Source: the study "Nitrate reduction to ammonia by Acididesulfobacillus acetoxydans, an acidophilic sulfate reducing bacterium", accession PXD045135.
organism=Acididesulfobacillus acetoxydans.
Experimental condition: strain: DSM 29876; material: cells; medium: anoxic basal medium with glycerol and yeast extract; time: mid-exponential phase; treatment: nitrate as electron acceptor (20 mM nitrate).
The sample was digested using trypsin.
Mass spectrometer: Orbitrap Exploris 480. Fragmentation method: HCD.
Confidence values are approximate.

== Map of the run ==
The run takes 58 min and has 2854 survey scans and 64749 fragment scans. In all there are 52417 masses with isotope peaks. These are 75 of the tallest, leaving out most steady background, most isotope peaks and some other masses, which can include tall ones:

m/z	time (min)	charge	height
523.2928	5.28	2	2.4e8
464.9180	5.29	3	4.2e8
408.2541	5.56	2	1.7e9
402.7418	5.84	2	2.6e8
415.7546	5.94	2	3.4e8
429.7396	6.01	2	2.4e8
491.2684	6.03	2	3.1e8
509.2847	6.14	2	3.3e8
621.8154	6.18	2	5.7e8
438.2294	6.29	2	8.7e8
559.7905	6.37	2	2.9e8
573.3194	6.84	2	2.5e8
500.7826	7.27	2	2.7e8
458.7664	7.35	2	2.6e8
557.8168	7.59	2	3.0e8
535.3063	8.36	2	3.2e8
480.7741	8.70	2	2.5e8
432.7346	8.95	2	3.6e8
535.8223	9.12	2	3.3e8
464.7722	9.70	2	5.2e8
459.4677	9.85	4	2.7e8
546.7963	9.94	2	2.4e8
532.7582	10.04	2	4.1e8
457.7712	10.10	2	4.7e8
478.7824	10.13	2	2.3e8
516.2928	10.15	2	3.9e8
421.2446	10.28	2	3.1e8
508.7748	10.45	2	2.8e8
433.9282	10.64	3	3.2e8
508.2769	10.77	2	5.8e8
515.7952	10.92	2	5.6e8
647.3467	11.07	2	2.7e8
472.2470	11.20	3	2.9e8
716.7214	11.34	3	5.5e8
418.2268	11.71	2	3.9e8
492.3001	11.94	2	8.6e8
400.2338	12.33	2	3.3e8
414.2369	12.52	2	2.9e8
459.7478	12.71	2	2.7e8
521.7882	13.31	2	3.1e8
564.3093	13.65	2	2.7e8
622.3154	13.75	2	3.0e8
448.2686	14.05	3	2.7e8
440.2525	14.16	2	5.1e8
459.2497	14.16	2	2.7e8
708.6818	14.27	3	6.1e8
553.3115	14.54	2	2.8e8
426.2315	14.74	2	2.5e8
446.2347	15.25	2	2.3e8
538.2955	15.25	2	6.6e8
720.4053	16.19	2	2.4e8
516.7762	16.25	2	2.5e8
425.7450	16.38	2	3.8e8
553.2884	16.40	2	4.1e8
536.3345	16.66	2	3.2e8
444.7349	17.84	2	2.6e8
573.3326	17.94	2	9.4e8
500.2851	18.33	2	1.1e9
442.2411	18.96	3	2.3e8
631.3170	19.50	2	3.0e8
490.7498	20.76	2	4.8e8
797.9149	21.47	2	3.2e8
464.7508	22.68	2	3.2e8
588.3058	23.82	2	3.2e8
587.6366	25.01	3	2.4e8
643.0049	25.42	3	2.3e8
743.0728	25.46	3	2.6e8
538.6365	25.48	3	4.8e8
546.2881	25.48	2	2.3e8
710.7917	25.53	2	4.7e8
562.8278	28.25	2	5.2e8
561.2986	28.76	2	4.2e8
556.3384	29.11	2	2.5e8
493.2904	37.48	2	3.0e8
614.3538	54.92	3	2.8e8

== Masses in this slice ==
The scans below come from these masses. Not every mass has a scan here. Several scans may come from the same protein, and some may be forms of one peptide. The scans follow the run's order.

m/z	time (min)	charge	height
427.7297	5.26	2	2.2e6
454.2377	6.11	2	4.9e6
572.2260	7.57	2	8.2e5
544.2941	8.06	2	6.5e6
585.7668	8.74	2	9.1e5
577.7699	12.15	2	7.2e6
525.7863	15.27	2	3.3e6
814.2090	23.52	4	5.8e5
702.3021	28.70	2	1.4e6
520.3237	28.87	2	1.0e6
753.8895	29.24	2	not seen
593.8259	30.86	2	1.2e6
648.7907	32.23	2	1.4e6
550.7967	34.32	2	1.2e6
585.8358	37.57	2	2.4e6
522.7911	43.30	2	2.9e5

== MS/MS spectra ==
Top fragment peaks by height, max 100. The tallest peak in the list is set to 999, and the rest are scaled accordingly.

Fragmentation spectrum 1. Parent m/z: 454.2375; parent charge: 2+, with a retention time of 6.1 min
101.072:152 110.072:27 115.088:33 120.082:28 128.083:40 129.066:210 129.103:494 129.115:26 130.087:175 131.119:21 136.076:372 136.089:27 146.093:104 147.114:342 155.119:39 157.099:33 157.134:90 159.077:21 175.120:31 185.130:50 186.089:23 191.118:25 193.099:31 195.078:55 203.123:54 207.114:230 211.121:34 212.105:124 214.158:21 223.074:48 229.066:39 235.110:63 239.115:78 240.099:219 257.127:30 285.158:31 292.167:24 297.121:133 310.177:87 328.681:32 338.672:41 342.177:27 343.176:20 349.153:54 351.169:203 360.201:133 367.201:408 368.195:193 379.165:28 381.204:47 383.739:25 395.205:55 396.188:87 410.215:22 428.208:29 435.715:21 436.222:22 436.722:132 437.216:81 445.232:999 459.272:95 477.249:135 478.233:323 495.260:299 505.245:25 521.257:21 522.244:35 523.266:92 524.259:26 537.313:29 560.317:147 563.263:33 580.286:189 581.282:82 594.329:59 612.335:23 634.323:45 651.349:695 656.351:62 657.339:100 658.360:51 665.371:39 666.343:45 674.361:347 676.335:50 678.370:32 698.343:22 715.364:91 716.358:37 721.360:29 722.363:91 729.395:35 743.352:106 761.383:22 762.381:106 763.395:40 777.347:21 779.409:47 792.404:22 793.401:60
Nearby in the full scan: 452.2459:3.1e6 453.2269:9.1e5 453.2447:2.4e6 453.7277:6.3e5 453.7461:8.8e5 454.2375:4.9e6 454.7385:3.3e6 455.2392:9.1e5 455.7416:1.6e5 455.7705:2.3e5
Marked peaks:
147.114 → y1
310.177 → y2
367.201 → y3
495.260 → y4
594.329 → y5
651.349 → y6
779.409 → y7
257.127 → b2
129.103 → y1-H2O
130.087 → y1-NH3
292.167 → y2-H2O
477.249 → y4-H2O
478.233 → y4-NH3
634.323 → y6-NH3
762.381 → y7-NH3
239.115 → b2-H2O
240.099 → b2-NH3
297.121 → b3-NH3
395.205 → b4-H2O
396.188 → b4-NH3
523.266 → b5-H2O
580.286 → b6-H2O
743.352 → b7-H2O
101.072 → a1
445.232 → prec-H2O(2+)
157.099 → int GV
186.089 → int QG
285.158 → int QGV
342.177 → int GVQG
349.153 → int QGY
136.076 → imm Y
Best candidate: QQGVQGYK (0.99)
Protein: G5 domain protein (DEACI_0788, A0A8S0VYA3)

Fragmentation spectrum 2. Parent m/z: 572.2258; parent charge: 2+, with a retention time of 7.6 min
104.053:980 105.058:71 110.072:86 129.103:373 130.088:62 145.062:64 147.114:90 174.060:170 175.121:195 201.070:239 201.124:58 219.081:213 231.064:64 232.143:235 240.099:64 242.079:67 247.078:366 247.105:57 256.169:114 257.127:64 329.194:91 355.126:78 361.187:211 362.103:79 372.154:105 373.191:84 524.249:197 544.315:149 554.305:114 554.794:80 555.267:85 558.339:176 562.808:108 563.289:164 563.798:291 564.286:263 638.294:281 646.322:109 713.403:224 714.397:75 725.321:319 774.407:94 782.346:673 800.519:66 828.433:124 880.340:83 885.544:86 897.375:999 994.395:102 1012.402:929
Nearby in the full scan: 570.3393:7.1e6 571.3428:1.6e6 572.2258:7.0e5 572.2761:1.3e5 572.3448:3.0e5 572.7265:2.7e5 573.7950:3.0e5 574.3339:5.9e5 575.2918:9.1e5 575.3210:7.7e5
Marked peaks:
175.121 → y1
232.143 → y2
361.187 → y3
524.249 → y4
638.294 → y5
725.321 → y6
782.346 → y7
897.375 → y8
1012.402 → y9
247.078 → b2
362.103 → b3
880.340 → y8-NH3
994.395 → y9-H2O
219.081 → a2
145.062 → int GS
231.064 → int DD
104.053 → imm M
105.058 → imm M M+1
Best candidate: MDDGSNYEGR (0.99)
Protein: G5 domain protein (DEACI_0788, A0A8S0VYA3)

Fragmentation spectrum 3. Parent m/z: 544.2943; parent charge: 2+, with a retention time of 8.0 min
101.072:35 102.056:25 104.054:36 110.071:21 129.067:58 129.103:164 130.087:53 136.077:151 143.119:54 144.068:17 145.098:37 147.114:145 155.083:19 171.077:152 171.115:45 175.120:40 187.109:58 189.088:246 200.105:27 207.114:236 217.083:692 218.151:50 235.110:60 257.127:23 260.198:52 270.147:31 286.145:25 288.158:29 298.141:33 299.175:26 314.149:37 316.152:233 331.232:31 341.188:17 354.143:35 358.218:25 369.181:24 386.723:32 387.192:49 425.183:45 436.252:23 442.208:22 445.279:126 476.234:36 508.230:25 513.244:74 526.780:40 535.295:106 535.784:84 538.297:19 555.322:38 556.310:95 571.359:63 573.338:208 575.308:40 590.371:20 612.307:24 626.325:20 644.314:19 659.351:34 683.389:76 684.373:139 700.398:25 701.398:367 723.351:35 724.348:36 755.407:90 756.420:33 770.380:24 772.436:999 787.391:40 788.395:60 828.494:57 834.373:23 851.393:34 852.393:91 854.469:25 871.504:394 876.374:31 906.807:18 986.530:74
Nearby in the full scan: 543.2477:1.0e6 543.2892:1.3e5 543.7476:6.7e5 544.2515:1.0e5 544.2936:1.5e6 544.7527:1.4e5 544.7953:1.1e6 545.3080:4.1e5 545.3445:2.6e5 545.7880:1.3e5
Marked peaks:
147.114 → y1
260.198 → y2
331.232 → y3
445.279 → y4
573.338 → y5
701.398 → y6
772.436 → y7
386.723 → y7(2+)
871.504 → y8
436.252 → y8(2+)
986.530 → y9
217.083 → b2
316.152 → b3
387.192 → b4
129.103 → y1-H2O
130.087 → y1-NH3
556.310 → y5-NH3
684.373 → y6-NH3
755.407 → y7-NH3
298.141 → b3-H2O
369.181 → b4-H2O
189.088 → a2
288.158 → a3
535.784 → prec-NH3(2+)
143.119 → int VA-CO
171.115 → int VA
200.105 → int AQ
257.127 → int QQ
299.175 → int VAQ
314.149 → int QNA
442.208 → int AQQN
101.072 → imm Q
Best candidate: TDVAQQNALK (0.99)
Protein: ATPase involved in chromosome partitioning (DEACI_0310, A0A8S0W5B9)

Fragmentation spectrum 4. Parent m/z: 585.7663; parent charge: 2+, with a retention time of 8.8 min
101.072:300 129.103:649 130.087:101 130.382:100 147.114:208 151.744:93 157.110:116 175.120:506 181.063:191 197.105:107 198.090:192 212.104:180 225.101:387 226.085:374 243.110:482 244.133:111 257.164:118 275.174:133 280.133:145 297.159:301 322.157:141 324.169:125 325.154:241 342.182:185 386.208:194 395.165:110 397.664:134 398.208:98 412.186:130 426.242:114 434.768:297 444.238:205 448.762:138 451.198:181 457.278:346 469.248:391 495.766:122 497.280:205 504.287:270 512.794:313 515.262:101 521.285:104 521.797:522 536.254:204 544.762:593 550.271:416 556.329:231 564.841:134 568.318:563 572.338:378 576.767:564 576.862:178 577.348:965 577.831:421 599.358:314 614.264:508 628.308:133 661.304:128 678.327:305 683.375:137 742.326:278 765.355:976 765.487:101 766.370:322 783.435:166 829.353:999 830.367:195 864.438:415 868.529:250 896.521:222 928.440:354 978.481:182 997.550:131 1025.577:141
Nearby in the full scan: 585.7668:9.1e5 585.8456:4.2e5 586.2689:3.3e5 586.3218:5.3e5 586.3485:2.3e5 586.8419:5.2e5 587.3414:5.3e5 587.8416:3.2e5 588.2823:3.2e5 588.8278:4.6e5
Marked peaks:
175.120 → y1
322.157 → y2
451.198 → y3
614.264 → y4
742.326 → y5
829.353 → y6
928.440 → y7
243.110 → b2
342.182 → b3
157.110 → y1-H2O
678.327 → y5-CH4SO
765.355 → y6-CH4SO
225.101 → b2-H2O
226.085 → b2-NH3
324.169 → b3-H2O
325.154 → b3-NH3
412.186 → b4-NH3
101.072 → a1
576.767 → prec-H2O(2+)
Best candidate: QNVSQYEM(ox)R (0.99)
Protein: ATPase involved in chromosome partitioning (DEACI_0310, A0A8S0W5B9)
Likely co-fragmented peptide: RTWKPNLQK/2 at m/z 585.84, with y1 147.114, y2 275.174, b3 444.238, b4 572.338, y5 599.358, b6 783.435, b7 896.521

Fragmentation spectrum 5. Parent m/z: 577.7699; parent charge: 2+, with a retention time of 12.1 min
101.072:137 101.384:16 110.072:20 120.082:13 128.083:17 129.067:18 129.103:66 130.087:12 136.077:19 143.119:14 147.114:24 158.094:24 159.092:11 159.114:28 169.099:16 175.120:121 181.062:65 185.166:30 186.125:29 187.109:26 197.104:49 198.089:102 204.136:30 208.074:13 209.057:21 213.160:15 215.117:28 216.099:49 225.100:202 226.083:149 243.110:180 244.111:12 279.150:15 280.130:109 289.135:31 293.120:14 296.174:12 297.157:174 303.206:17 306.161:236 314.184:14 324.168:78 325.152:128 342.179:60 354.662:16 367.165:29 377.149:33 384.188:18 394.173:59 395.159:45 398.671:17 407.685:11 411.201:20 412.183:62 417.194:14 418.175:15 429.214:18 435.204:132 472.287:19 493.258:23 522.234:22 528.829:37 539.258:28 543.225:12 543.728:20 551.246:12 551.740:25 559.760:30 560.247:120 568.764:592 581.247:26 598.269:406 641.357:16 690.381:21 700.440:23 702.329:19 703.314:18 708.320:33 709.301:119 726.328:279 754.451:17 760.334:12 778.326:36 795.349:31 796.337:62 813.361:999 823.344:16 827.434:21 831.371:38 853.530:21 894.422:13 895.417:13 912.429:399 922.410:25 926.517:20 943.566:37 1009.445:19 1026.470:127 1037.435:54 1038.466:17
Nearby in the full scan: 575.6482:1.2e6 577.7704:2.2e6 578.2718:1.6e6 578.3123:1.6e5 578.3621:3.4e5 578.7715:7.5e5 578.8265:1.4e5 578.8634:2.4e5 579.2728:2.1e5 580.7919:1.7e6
Relative to scan 4, the neutral mass is about 15.99 Da lighter. The peaks in common include scan 4's b2, b3 and y1. Moved by the same mass: that scan's y2 to 306.161, y3 to 435.204, y4 to 598.269, y5 to 726.328, y6 to 813.361.
Marked peaks:
175.120 → y1
306.161 → y2
435.204 → y3
598.269 → y4
726.328 → y5
813.361 → y6
912.429 → y7
1026.470 → y8
243.110 → b2
342.179 → b3
429.214 → b4
158.094 → y1-NH3
289.135 → y2-NH3
417.194 → y3-H2O
418.175 → y3-NH3
581.247 → y4-NH3
708.320 → y5-H2O
709.301 → y5-NH3
354.662 → y5-H2O(2+)
795.349 → y6-H2O
796.337 → y6-NH3
398.671 → y6-NH3(2+)
894.422 → y7-H2O
1009.445 → y8-NH3
225.100 → b2-H2O
226.083 → b2-NH3
324.168 → b3-H2O
325.152 → b3-NH3
411.201 → b4-H2O
412.183 → b4-NH3
539.258 → b5-H2O
702.329 → b6-H2O
703.314 → b6-NH3
831.371 → b7-H2O
101.072 → a1
215.117 → a2
314.184 → a3
568.764 → prec-H2O(2+)
159.114 → int VS-CO
169.099 → int VS-H2O
187.109 → int VS
198.089 → int SQ-H2O
216.099 → int SQ
136.077 → imm Y
Best candidate: QNVSQYEMR (0.99)
Protein: ATPase involved in chromosome partitioning (DEACI_0310, A0A8S0W5B9)

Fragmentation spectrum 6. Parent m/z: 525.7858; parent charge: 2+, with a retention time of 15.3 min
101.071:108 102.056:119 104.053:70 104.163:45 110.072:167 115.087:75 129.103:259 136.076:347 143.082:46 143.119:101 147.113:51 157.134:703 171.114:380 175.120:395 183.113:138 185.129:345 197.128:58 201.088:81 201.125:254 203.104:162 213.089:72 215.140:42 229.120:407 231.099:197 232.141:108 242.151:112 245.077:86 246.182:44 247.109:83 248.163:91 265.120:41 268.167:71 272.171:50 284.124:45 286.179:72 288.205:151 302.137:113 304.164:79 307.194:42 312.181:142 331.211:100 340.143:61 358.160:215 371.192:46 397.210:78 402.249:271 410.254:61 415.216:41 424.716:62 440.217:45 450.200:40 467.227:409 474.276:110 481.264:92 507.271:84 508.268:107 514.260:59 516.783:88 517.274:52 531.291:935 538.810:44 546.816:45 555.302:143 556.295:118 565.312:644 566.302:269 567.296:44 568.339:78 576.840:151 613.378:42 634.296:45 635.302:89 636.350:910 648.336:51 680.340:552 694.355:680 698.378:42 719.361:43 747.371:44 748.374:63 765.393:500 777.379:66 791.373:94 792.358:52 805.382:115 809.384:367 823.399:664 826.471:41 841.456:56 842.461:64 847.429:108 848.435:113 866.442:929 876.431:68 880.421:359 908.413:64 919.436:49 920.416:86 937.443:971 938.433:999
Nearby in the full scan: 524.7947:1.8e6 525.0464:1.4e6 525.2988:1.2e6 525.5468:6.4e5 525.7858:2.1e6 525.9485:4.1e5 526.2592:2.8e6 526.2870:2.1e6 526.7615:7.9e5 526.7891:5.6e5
Marked peaks:
175.120 → y1
232.141 → y2
331.211 → y3
402.249 → y4
565.312 → y5
636.350 → y6
765.393 → y7
866.442 → y8
185.129 → b2
286.179 → b3
748.374 → y7-NH3
848.435 → y8-H2O
424.716 → y8-H2O(2+)
481.264 → y9-H2O(2+)
268.167 → b3-H2O
397.210 → b4-H2O
157.134 → a2
516.783 → prec-H2O(2+)
517.274 → prec-NH3(2+)
284.124 → int TEA-H2O
302.137 → int TEA
102.056 → imm E
136.076 → imm Y
Best candidate: ALTEAYAVGR (0.99)
Protein: G5 domain protein (DEACI_0788, A0A8S0VYA3)
Likely co-fragmented peptide: LDEYGGELR/2 at m/z 526.26, with b2 229.120, y2 288.205, b3 358.160, y5 531.291, y6 694.355, y7 823.399, y8 938.433

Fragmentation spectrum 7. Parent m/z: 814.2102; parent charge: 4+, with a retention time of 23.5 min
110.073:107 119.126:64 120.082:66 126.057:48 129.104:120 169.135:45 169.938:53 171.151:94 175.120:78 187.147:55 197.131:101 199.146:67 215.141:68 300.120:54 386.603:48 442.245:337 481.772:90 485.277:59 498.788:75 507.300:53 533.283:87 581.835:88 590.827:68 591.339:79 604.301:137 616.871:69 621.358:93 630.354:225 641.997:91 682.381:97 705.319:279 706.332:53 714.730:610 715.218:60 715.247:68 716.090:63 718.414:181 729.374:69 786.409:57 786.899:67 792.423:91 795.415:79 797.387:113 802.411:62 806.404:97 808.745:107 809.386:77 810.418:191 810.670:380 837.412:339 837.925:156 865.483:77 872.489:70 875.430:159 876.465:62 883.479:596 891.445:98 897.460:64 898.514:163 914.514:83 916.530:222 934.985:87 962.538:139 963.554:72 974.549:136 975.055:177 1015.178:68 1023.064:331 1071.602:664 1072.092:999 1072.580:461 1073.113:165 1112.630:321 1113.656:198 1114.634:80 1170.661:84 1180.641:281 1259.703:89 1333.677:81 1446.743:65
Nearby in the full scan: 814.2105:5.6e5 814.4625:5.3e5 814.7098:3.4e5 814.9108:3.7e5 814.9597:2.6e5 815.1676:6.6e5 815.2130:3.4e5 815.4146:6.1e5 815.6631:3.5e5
Marked peaks:
175.120 → y1
786.409 → y7
883.479 → y8
442.245 → y8(2+)
498.788 → y9(2+)
1180.641 → y11
590.827 → y11(2+)
876.465 → y16(2+)
974.549 → y18(2+)
1023.064 → y19(2+)
682.381 → y19(3+)
1071.602 → y20(2+)
714.730 → y20(3+)
199.146 → b2
718.414 → b6
916.530 → b8
1112.630 → b10
533.283 → y10-H2O(2+)
1259.703 → y24-H2O(2+)
898.514 → b8-H2O
171.151 → a2
300.120 → int DPS
975.055 → y18(2+) M+1
Best candidate: VVIKDYPTPVPPPVQTVKDPSLPAGQQQVR (0.90)
Protein: G5 domain protein (DEACI_0788, A0A8S0VYA3)

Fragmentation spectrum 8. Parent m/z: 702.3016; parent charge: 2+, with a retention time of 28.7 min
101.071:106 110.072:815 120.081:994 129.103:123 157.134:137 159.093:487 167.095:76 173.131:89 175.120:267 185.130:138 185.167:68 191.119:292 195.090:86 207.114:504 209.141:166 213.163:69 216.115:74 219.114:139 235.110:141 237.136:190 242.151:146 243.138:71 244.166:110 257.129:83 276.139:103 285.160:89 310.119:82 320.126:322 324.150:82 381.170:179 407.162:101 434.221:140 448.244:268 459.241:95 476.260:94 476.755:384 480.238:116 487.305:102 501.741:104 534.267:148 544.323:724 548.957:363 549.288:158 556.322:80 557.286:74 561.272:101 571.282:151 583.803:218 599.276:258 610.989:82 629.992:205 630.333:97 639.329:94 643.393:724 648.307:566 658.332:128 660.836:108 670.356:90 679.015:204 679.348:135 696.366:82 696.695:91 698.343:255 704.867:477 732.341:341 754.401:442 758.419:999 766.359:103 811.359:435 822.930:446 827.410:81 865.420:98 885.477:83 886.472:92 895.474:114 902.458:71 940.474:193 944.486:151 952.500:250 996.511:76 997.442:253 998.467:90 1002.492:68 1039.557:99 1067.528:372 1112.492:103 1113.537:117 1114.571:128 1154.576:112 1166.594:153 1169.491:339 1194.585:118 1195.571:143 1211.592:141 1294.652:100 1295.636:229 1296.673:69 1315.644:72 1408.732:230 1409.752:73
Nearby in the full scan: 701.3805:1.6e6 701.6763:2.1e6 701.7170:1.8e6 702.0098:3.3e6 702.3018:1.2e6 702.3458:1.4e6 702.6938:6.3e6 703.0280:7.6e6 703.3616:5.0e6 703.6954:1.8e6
Marked peaks:
175.120 → y1
561.272 → y5
648.307 → y6
811.359 → y7
997.442 → y8
1112.492 → y9
1169.491 → y10
235.110 → b2
407.162 → b4
207.114 → a2
320.126 → int FGD
120.081 → imm F
159.093 → imm W
Best candidate: SFGDWYSAAEDR (0.99)
Protein: ATPase involved in chromosome partitioning (DEACI_0310, A0A8S0W5B9)
Likely co-fragmented peptide: AFGWHVIEVDGHDVGALQR/3 at m/z 702.69, with b2 219.114, y4 487.305, y5 544.323, b5 599.276, y6 643.393, b6 698.343, y7 758.419, b8 940.474, y9 952.500, y10 1067.528, b10 1154.576, y11 1166.594, b11 1211.592, y12 1295.636, y13 1408.732

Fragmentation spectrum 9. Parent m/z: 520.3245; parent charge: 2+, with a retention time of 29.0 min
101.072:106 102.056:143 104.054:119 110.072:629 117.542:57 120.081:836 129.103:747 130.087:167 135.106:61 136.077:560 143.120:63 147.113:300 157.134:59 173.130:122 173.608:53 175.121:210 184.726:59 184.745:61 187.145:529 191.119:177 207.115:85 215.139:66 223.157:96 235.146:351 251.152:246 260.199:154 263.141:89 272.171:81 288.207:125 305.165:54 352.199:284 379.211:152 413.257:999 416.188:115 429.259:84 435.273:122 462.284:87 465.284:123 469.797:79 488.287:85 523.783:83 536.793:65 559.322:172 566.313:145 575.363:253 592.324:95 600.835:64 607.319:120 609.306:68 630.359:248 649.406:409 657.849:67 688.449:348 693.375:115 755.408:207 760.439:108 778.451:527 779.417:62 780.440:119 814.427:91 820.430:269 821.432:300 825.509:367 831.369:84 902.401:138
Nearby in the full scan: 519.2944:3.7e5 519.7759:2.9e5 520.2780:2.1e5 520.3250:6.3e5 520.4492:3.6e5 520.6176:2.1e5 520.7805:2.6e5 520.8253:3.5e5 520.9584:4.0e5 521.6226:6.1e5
Marked peaks:
147.113 → y1
260.199 → y2
575.363 → y5
688.449 → y6
825.509 → y7
413.257 → y7(2+)
469.797 → y8(2+)
215.139 → b2
352.199 → b3
465.284 → b4
649.406 → b6
780.440 → b7
129.103 → y1-H2O
130.087 → y1-NH3
187.145 → a2
435.273 → int HLLA
104.054 → imm M
110.072 → imm H
Best candidate: TLHLLAMLK (0.99)
Protein: ATPase involved in chromosome partitioning (DEACI_0310, A0A8S0W5B9)

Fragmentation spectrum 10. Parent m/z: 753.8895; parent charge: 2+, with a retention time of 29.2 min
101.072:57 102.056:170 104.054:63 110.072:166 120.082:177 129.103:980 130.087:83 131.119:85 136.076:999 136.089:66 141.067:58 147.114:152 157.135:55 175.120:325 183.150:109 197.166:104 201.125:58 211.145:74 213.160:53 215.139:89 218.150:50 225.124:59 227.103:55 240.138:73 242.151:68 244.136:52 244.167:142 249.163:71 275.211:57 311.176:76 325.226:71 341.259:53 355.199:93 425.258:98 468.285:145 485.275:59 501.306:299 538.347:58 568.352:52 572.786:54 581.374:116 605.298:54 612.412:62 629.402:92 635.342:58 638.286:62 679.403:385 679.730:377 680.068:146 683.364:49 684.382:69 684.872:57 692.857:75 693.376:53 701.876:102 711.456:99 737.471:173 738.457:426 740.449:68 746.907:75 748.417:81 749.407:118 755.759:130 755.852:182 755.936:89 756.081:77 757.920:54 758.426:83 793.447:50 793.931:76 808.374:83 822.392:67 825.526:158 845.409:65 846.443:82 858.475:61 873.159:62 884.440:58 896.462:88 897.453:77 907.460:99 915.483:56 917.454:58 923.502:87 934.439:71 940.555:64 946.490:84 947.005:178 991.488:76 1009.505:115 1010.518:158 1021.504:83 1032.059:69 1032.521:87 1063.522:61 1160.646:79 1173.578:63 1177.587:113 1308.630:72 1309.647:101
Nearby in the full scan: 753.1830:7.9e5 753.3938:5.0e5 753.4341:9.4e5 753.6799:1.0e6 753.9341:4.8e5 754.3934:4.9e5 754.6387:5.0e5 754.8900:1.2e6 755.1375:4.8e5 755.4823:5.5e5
Marked peaks: -
Best candidate: not identified

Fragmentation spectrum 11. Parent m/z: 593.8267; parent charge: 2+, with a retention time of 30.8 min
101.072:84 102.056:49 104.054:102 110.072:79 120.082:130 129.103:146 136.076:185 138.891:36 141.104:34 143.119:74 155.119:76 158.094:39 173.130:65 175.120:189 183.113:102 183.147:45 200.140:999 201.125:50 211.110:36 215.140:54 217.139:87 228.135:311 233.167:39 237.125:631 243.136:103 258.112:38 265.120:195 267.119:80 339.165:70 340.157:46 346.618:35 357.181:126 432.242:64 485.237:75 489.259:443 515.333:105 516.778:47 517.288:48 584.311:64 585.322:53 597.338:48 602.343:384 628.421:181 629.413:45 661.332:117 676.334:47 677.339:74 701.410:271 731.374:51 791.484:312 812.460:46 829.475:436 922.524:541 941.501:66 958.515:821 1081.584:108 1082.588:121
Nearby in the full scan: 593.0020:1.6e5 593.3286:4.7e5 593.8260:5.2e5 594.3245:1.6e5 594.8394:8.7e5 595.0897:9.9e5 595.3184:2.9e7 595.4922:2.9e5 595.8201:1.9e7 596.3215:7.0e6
Marked peaks:
175.120 → y1
432.242 → y3
489.259 → y4
602.343 → y5
701.410 → y6
829.475 → y7
958.515 → y8
228.135 → b2
357.181 → b3
485.237 → b4
584.311 → b5
158.094 → y1-NH3
585.322 → y5-NH3
211.110 → b2-NH3
339.165 → b3-H2O
340.157 → b3-NH3
200.140 → a2
215.140 → int IE-CO
243.136 → int IE
258.112 → int EQ
101.072 → imm Q
102.056 → imm E
Best candidate: NIEQVIGWAR via the M+1 peak (0.90)
Protein: PF07287 protein (DEACI_3790, A0A8S0Y4W7)
Likely co-fragmented peptide: TYMYLQLVR/2 at m/z 593.82, with b2 265.120, y4 515.333, y5 628.421, y6 791.484, y7 922.524

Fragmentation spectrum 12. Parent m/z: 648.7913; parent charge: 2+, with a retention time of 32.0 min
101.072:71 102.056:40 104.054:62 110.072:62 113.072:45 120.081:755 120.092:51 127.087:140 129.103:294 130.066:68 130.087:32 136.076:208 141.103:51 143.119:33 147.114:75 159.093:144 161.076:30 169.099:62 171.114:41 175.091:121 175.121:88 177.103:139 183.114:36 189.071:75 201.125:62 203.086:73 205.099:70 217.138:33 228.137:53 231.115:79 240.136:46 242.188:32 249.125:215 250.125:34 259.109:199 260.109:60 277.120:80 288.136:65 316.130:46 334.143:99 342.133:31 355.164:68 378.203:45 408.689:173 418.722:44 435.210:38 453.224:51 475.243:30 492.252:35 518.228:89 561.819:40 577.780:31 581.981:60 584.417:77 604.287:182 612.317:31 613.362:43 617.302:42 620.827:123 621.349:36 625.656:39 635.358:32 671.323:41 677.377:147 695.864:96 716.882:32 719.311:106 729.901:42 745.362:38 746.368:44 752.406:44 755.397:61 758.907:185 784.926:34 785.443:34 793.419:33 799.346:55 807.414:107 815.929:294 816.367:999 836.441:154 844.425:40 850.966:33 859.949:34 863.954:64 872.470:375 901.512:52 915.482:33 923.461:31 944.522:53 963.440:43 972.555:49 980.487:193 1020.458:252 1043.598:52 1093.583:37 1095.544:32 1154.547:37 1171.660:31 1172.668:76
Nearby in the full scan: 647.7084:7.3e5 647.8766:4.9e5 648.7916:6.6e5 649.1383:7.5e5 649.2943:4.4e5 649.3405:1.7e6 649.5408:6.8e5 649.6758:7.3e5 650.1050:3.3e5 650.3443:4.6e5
Marked peaks:
175.121 → y1
475.243 → y3
604.287 → y4
719.311 → y5
816.367 → y6
408.689 → y6(2+)
963.440 → y7
1020.458 → y8
277.120 → b2
334.143 → b3
799.346 → y6-NH3
259.109 → b2-H2O
316.130 → b3-H2O
102.056 → a1
249.125 → a2
342.133 → int PDE
120.081 → imm F
159.093 → imm W
Best candidate: EFGFPDEWNR (0.99)
Protein: ATPase involved in chromosome partitioning (DEACI_0310, A0A8S0W5B9)
Likely co-fragmented peptide: FKNKEQDYTWIPAADYVQVMNDPVLKK/5 at m/z 648.94, with y1 147.114, y5 584.417, y8 944.522, y9 1043.598, b9 1154.547, y10 1171.660

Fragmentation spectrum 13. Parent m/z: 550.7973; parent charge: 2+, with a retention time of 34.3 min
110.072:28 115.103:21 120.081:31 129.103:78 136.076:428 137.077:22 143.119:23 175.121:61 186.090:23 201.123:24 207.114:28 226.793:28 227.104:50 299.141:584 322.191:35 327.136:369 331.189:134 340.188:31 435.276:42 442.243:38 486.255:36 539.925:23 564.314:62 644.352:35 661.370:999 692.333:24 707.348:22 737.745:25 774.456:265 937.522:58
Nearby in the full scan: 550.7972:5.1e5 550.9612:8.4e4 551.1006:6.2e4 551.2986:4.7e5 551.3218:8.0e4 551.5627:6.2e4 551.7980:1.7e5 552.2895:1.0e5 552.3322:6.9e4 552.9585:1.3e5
Marked peaks:
175.121 → y1
322.191 → y2
435.276 → y3
564.314 → y4
661.370 → y5
331.189 → y5(2+)
774.456 → y6
937.522 → y7
327.136 → b2
644.352 → y5-NH3
299.141 → a2
227.104 → int PE
340.188 → int IPE
120.081 → imm F
136.076 → imm Y
Best candidate: YYIPEIFR (0.99)
Protein: ATPase involved in chromosome partitioning (DEACI_0310, A0A8S0W5B9)

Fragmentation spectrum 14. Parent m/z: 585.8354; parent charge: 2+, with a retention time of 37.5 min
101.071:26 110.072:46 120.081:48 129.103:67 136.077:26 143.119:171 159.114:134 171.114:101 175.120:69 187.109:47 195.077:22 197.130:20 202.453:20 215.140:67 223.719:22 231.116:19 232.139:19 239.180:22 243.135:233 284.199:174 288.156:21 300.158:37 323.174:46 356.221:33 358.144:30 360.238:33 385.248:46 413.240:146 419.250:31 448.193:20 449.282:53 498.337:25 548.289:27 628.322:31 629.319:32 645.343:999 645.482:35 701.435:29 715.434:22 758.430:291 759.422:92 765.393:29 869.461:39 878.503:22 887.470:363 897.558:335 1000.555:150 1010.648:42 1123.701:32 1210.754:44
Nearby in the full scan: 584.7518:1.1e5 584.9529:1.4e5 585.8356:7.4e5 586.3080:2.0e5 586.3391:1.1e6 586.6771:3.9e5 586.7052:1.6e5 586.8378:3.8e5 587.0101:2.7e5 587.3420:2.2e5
Marked peaks:
175.120 → y1
419.250 → y3
548.289 → y4
645.343 → y5
323.174 → y5(2+)
758.430 → y6
887.470 → y7
1000.555 → y8
171.114 → b2
284.199 → b3
413.240 → b4
628.322 → y5-NH3
869.461 → y7-H2O
143.119 → a2
385.248 → a4
215.140 → int LE-CO
243.135 → int LE
356.221 → int LLE
358.144 → int PEM
Best candidate: GLLEIPEMLR (0.99)
Protein: ATPase involved in chromosome partitioning (DEACI_0310, A0A8S0W5B9)
Likely co-fragmented peptide: SVTMQSLIPVLLDGRK/3 at m/z 586.34, with b2 187.109, b3 288.156, y3 360.238, y6 701.435, y8 897.558, y9 1010.648, y11 1210.754

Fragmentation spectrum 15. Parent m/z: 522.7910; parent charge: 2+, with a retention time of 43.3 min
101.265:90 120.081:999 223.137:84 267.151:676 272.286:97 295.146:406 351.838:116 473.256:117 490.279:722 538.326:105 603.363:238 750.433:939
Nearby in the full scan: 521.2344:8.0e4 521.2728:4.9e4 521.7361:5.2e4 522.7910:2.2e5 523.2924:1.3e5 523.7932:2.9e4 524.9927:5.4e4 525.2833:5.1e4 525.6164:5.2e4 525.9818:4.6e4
Marked peaks:
490.279 → y4
603.363 → y5
750.433 → y6
295.146 → b2
473.256 → y4-NH3
267.151 → a2
120.081 → imm F
Best candidate: FFFLPAFR (0.90)
Protein: ATPase involved in chromosome partitioning (DEACI_0310, A0A8S0W5B9)

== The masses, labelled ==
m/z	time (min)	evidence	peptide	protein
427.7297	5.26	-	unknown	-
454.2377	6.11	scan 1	QQGVQGYK	G5 domain protein (A0A8S0VYA3)
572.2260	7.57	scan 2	MDDGSNYEGR	G5 domain protein (A0A8S0VYA3)
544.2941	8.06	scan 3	TDVAQQNALK	ATPase involved in chromosome partitioning (A0A8S0W5B9)
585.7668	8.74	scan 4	QNVSQYEM(ox)R	ATPase involved in chromosome partitioning (A0A8S0W5B9)
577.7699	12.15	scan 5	QNVSQYEMR	ATPase involved in chromosome partitioning (A0A8S0W5B9)
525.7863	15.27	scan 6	ALTEAYAVGR	G5 domain protein (A0A8S0VYA3)
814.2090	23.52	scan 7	VVIKDYPTPVPPPVQTVKDPSLPAGQQQVR	G5 domain protein (A0A8S0VYA3)
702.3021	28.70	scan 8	SFGDWYSAAEDR	ATPase involved in chromosome partitioning (A0A8S0W5B9)
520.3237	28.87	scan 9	TLHLLAMLK	ATPase involved in chromosome partitioning (A0A8S0W5B9)
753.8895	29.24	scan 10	unknown	-
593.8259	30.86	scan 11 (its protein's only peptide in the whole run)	NIEQVIGWAR via the M+1 peak	PF07287 protein (A0A8S0Y4W7) (rests on one peptide)
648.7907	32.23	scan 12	EFGFPDEWNR	ATPase involved in chromosome partitioning (A0A8S0W5B9)
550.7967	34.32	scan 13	YYIPEIFR	ATPase involved in chromosome partitioning (A0A8S0W5B9)
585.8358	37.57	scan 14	GLLEIPEMLR	ATPase involved in chromosome partitioning (A0A8S0W5B9)
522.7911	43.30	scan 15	FFFLPAFR	ATPase involved in chromosome partitioning (A0A8S0W5B9)

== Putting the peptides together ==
- Scans 1, 2, 6 and 7: 4 peptides of G5 domain protein (DEACI_0788, A0A8S0VYA3). These scans cover residues 1-10, 149-158 and 425-462 of its 502 residues.
- Scans 3, 4, 5, 8, 9, 12, 13, 14 and 15: 8 peptides of ATPase involved in chromosome partitioning (DEACI_0310, A0A8S0W5B9). These scans cover residues 59-70, 143-151, 228-235, 549-558, 633-652, 676-684 and 866-873 of its 896 residues.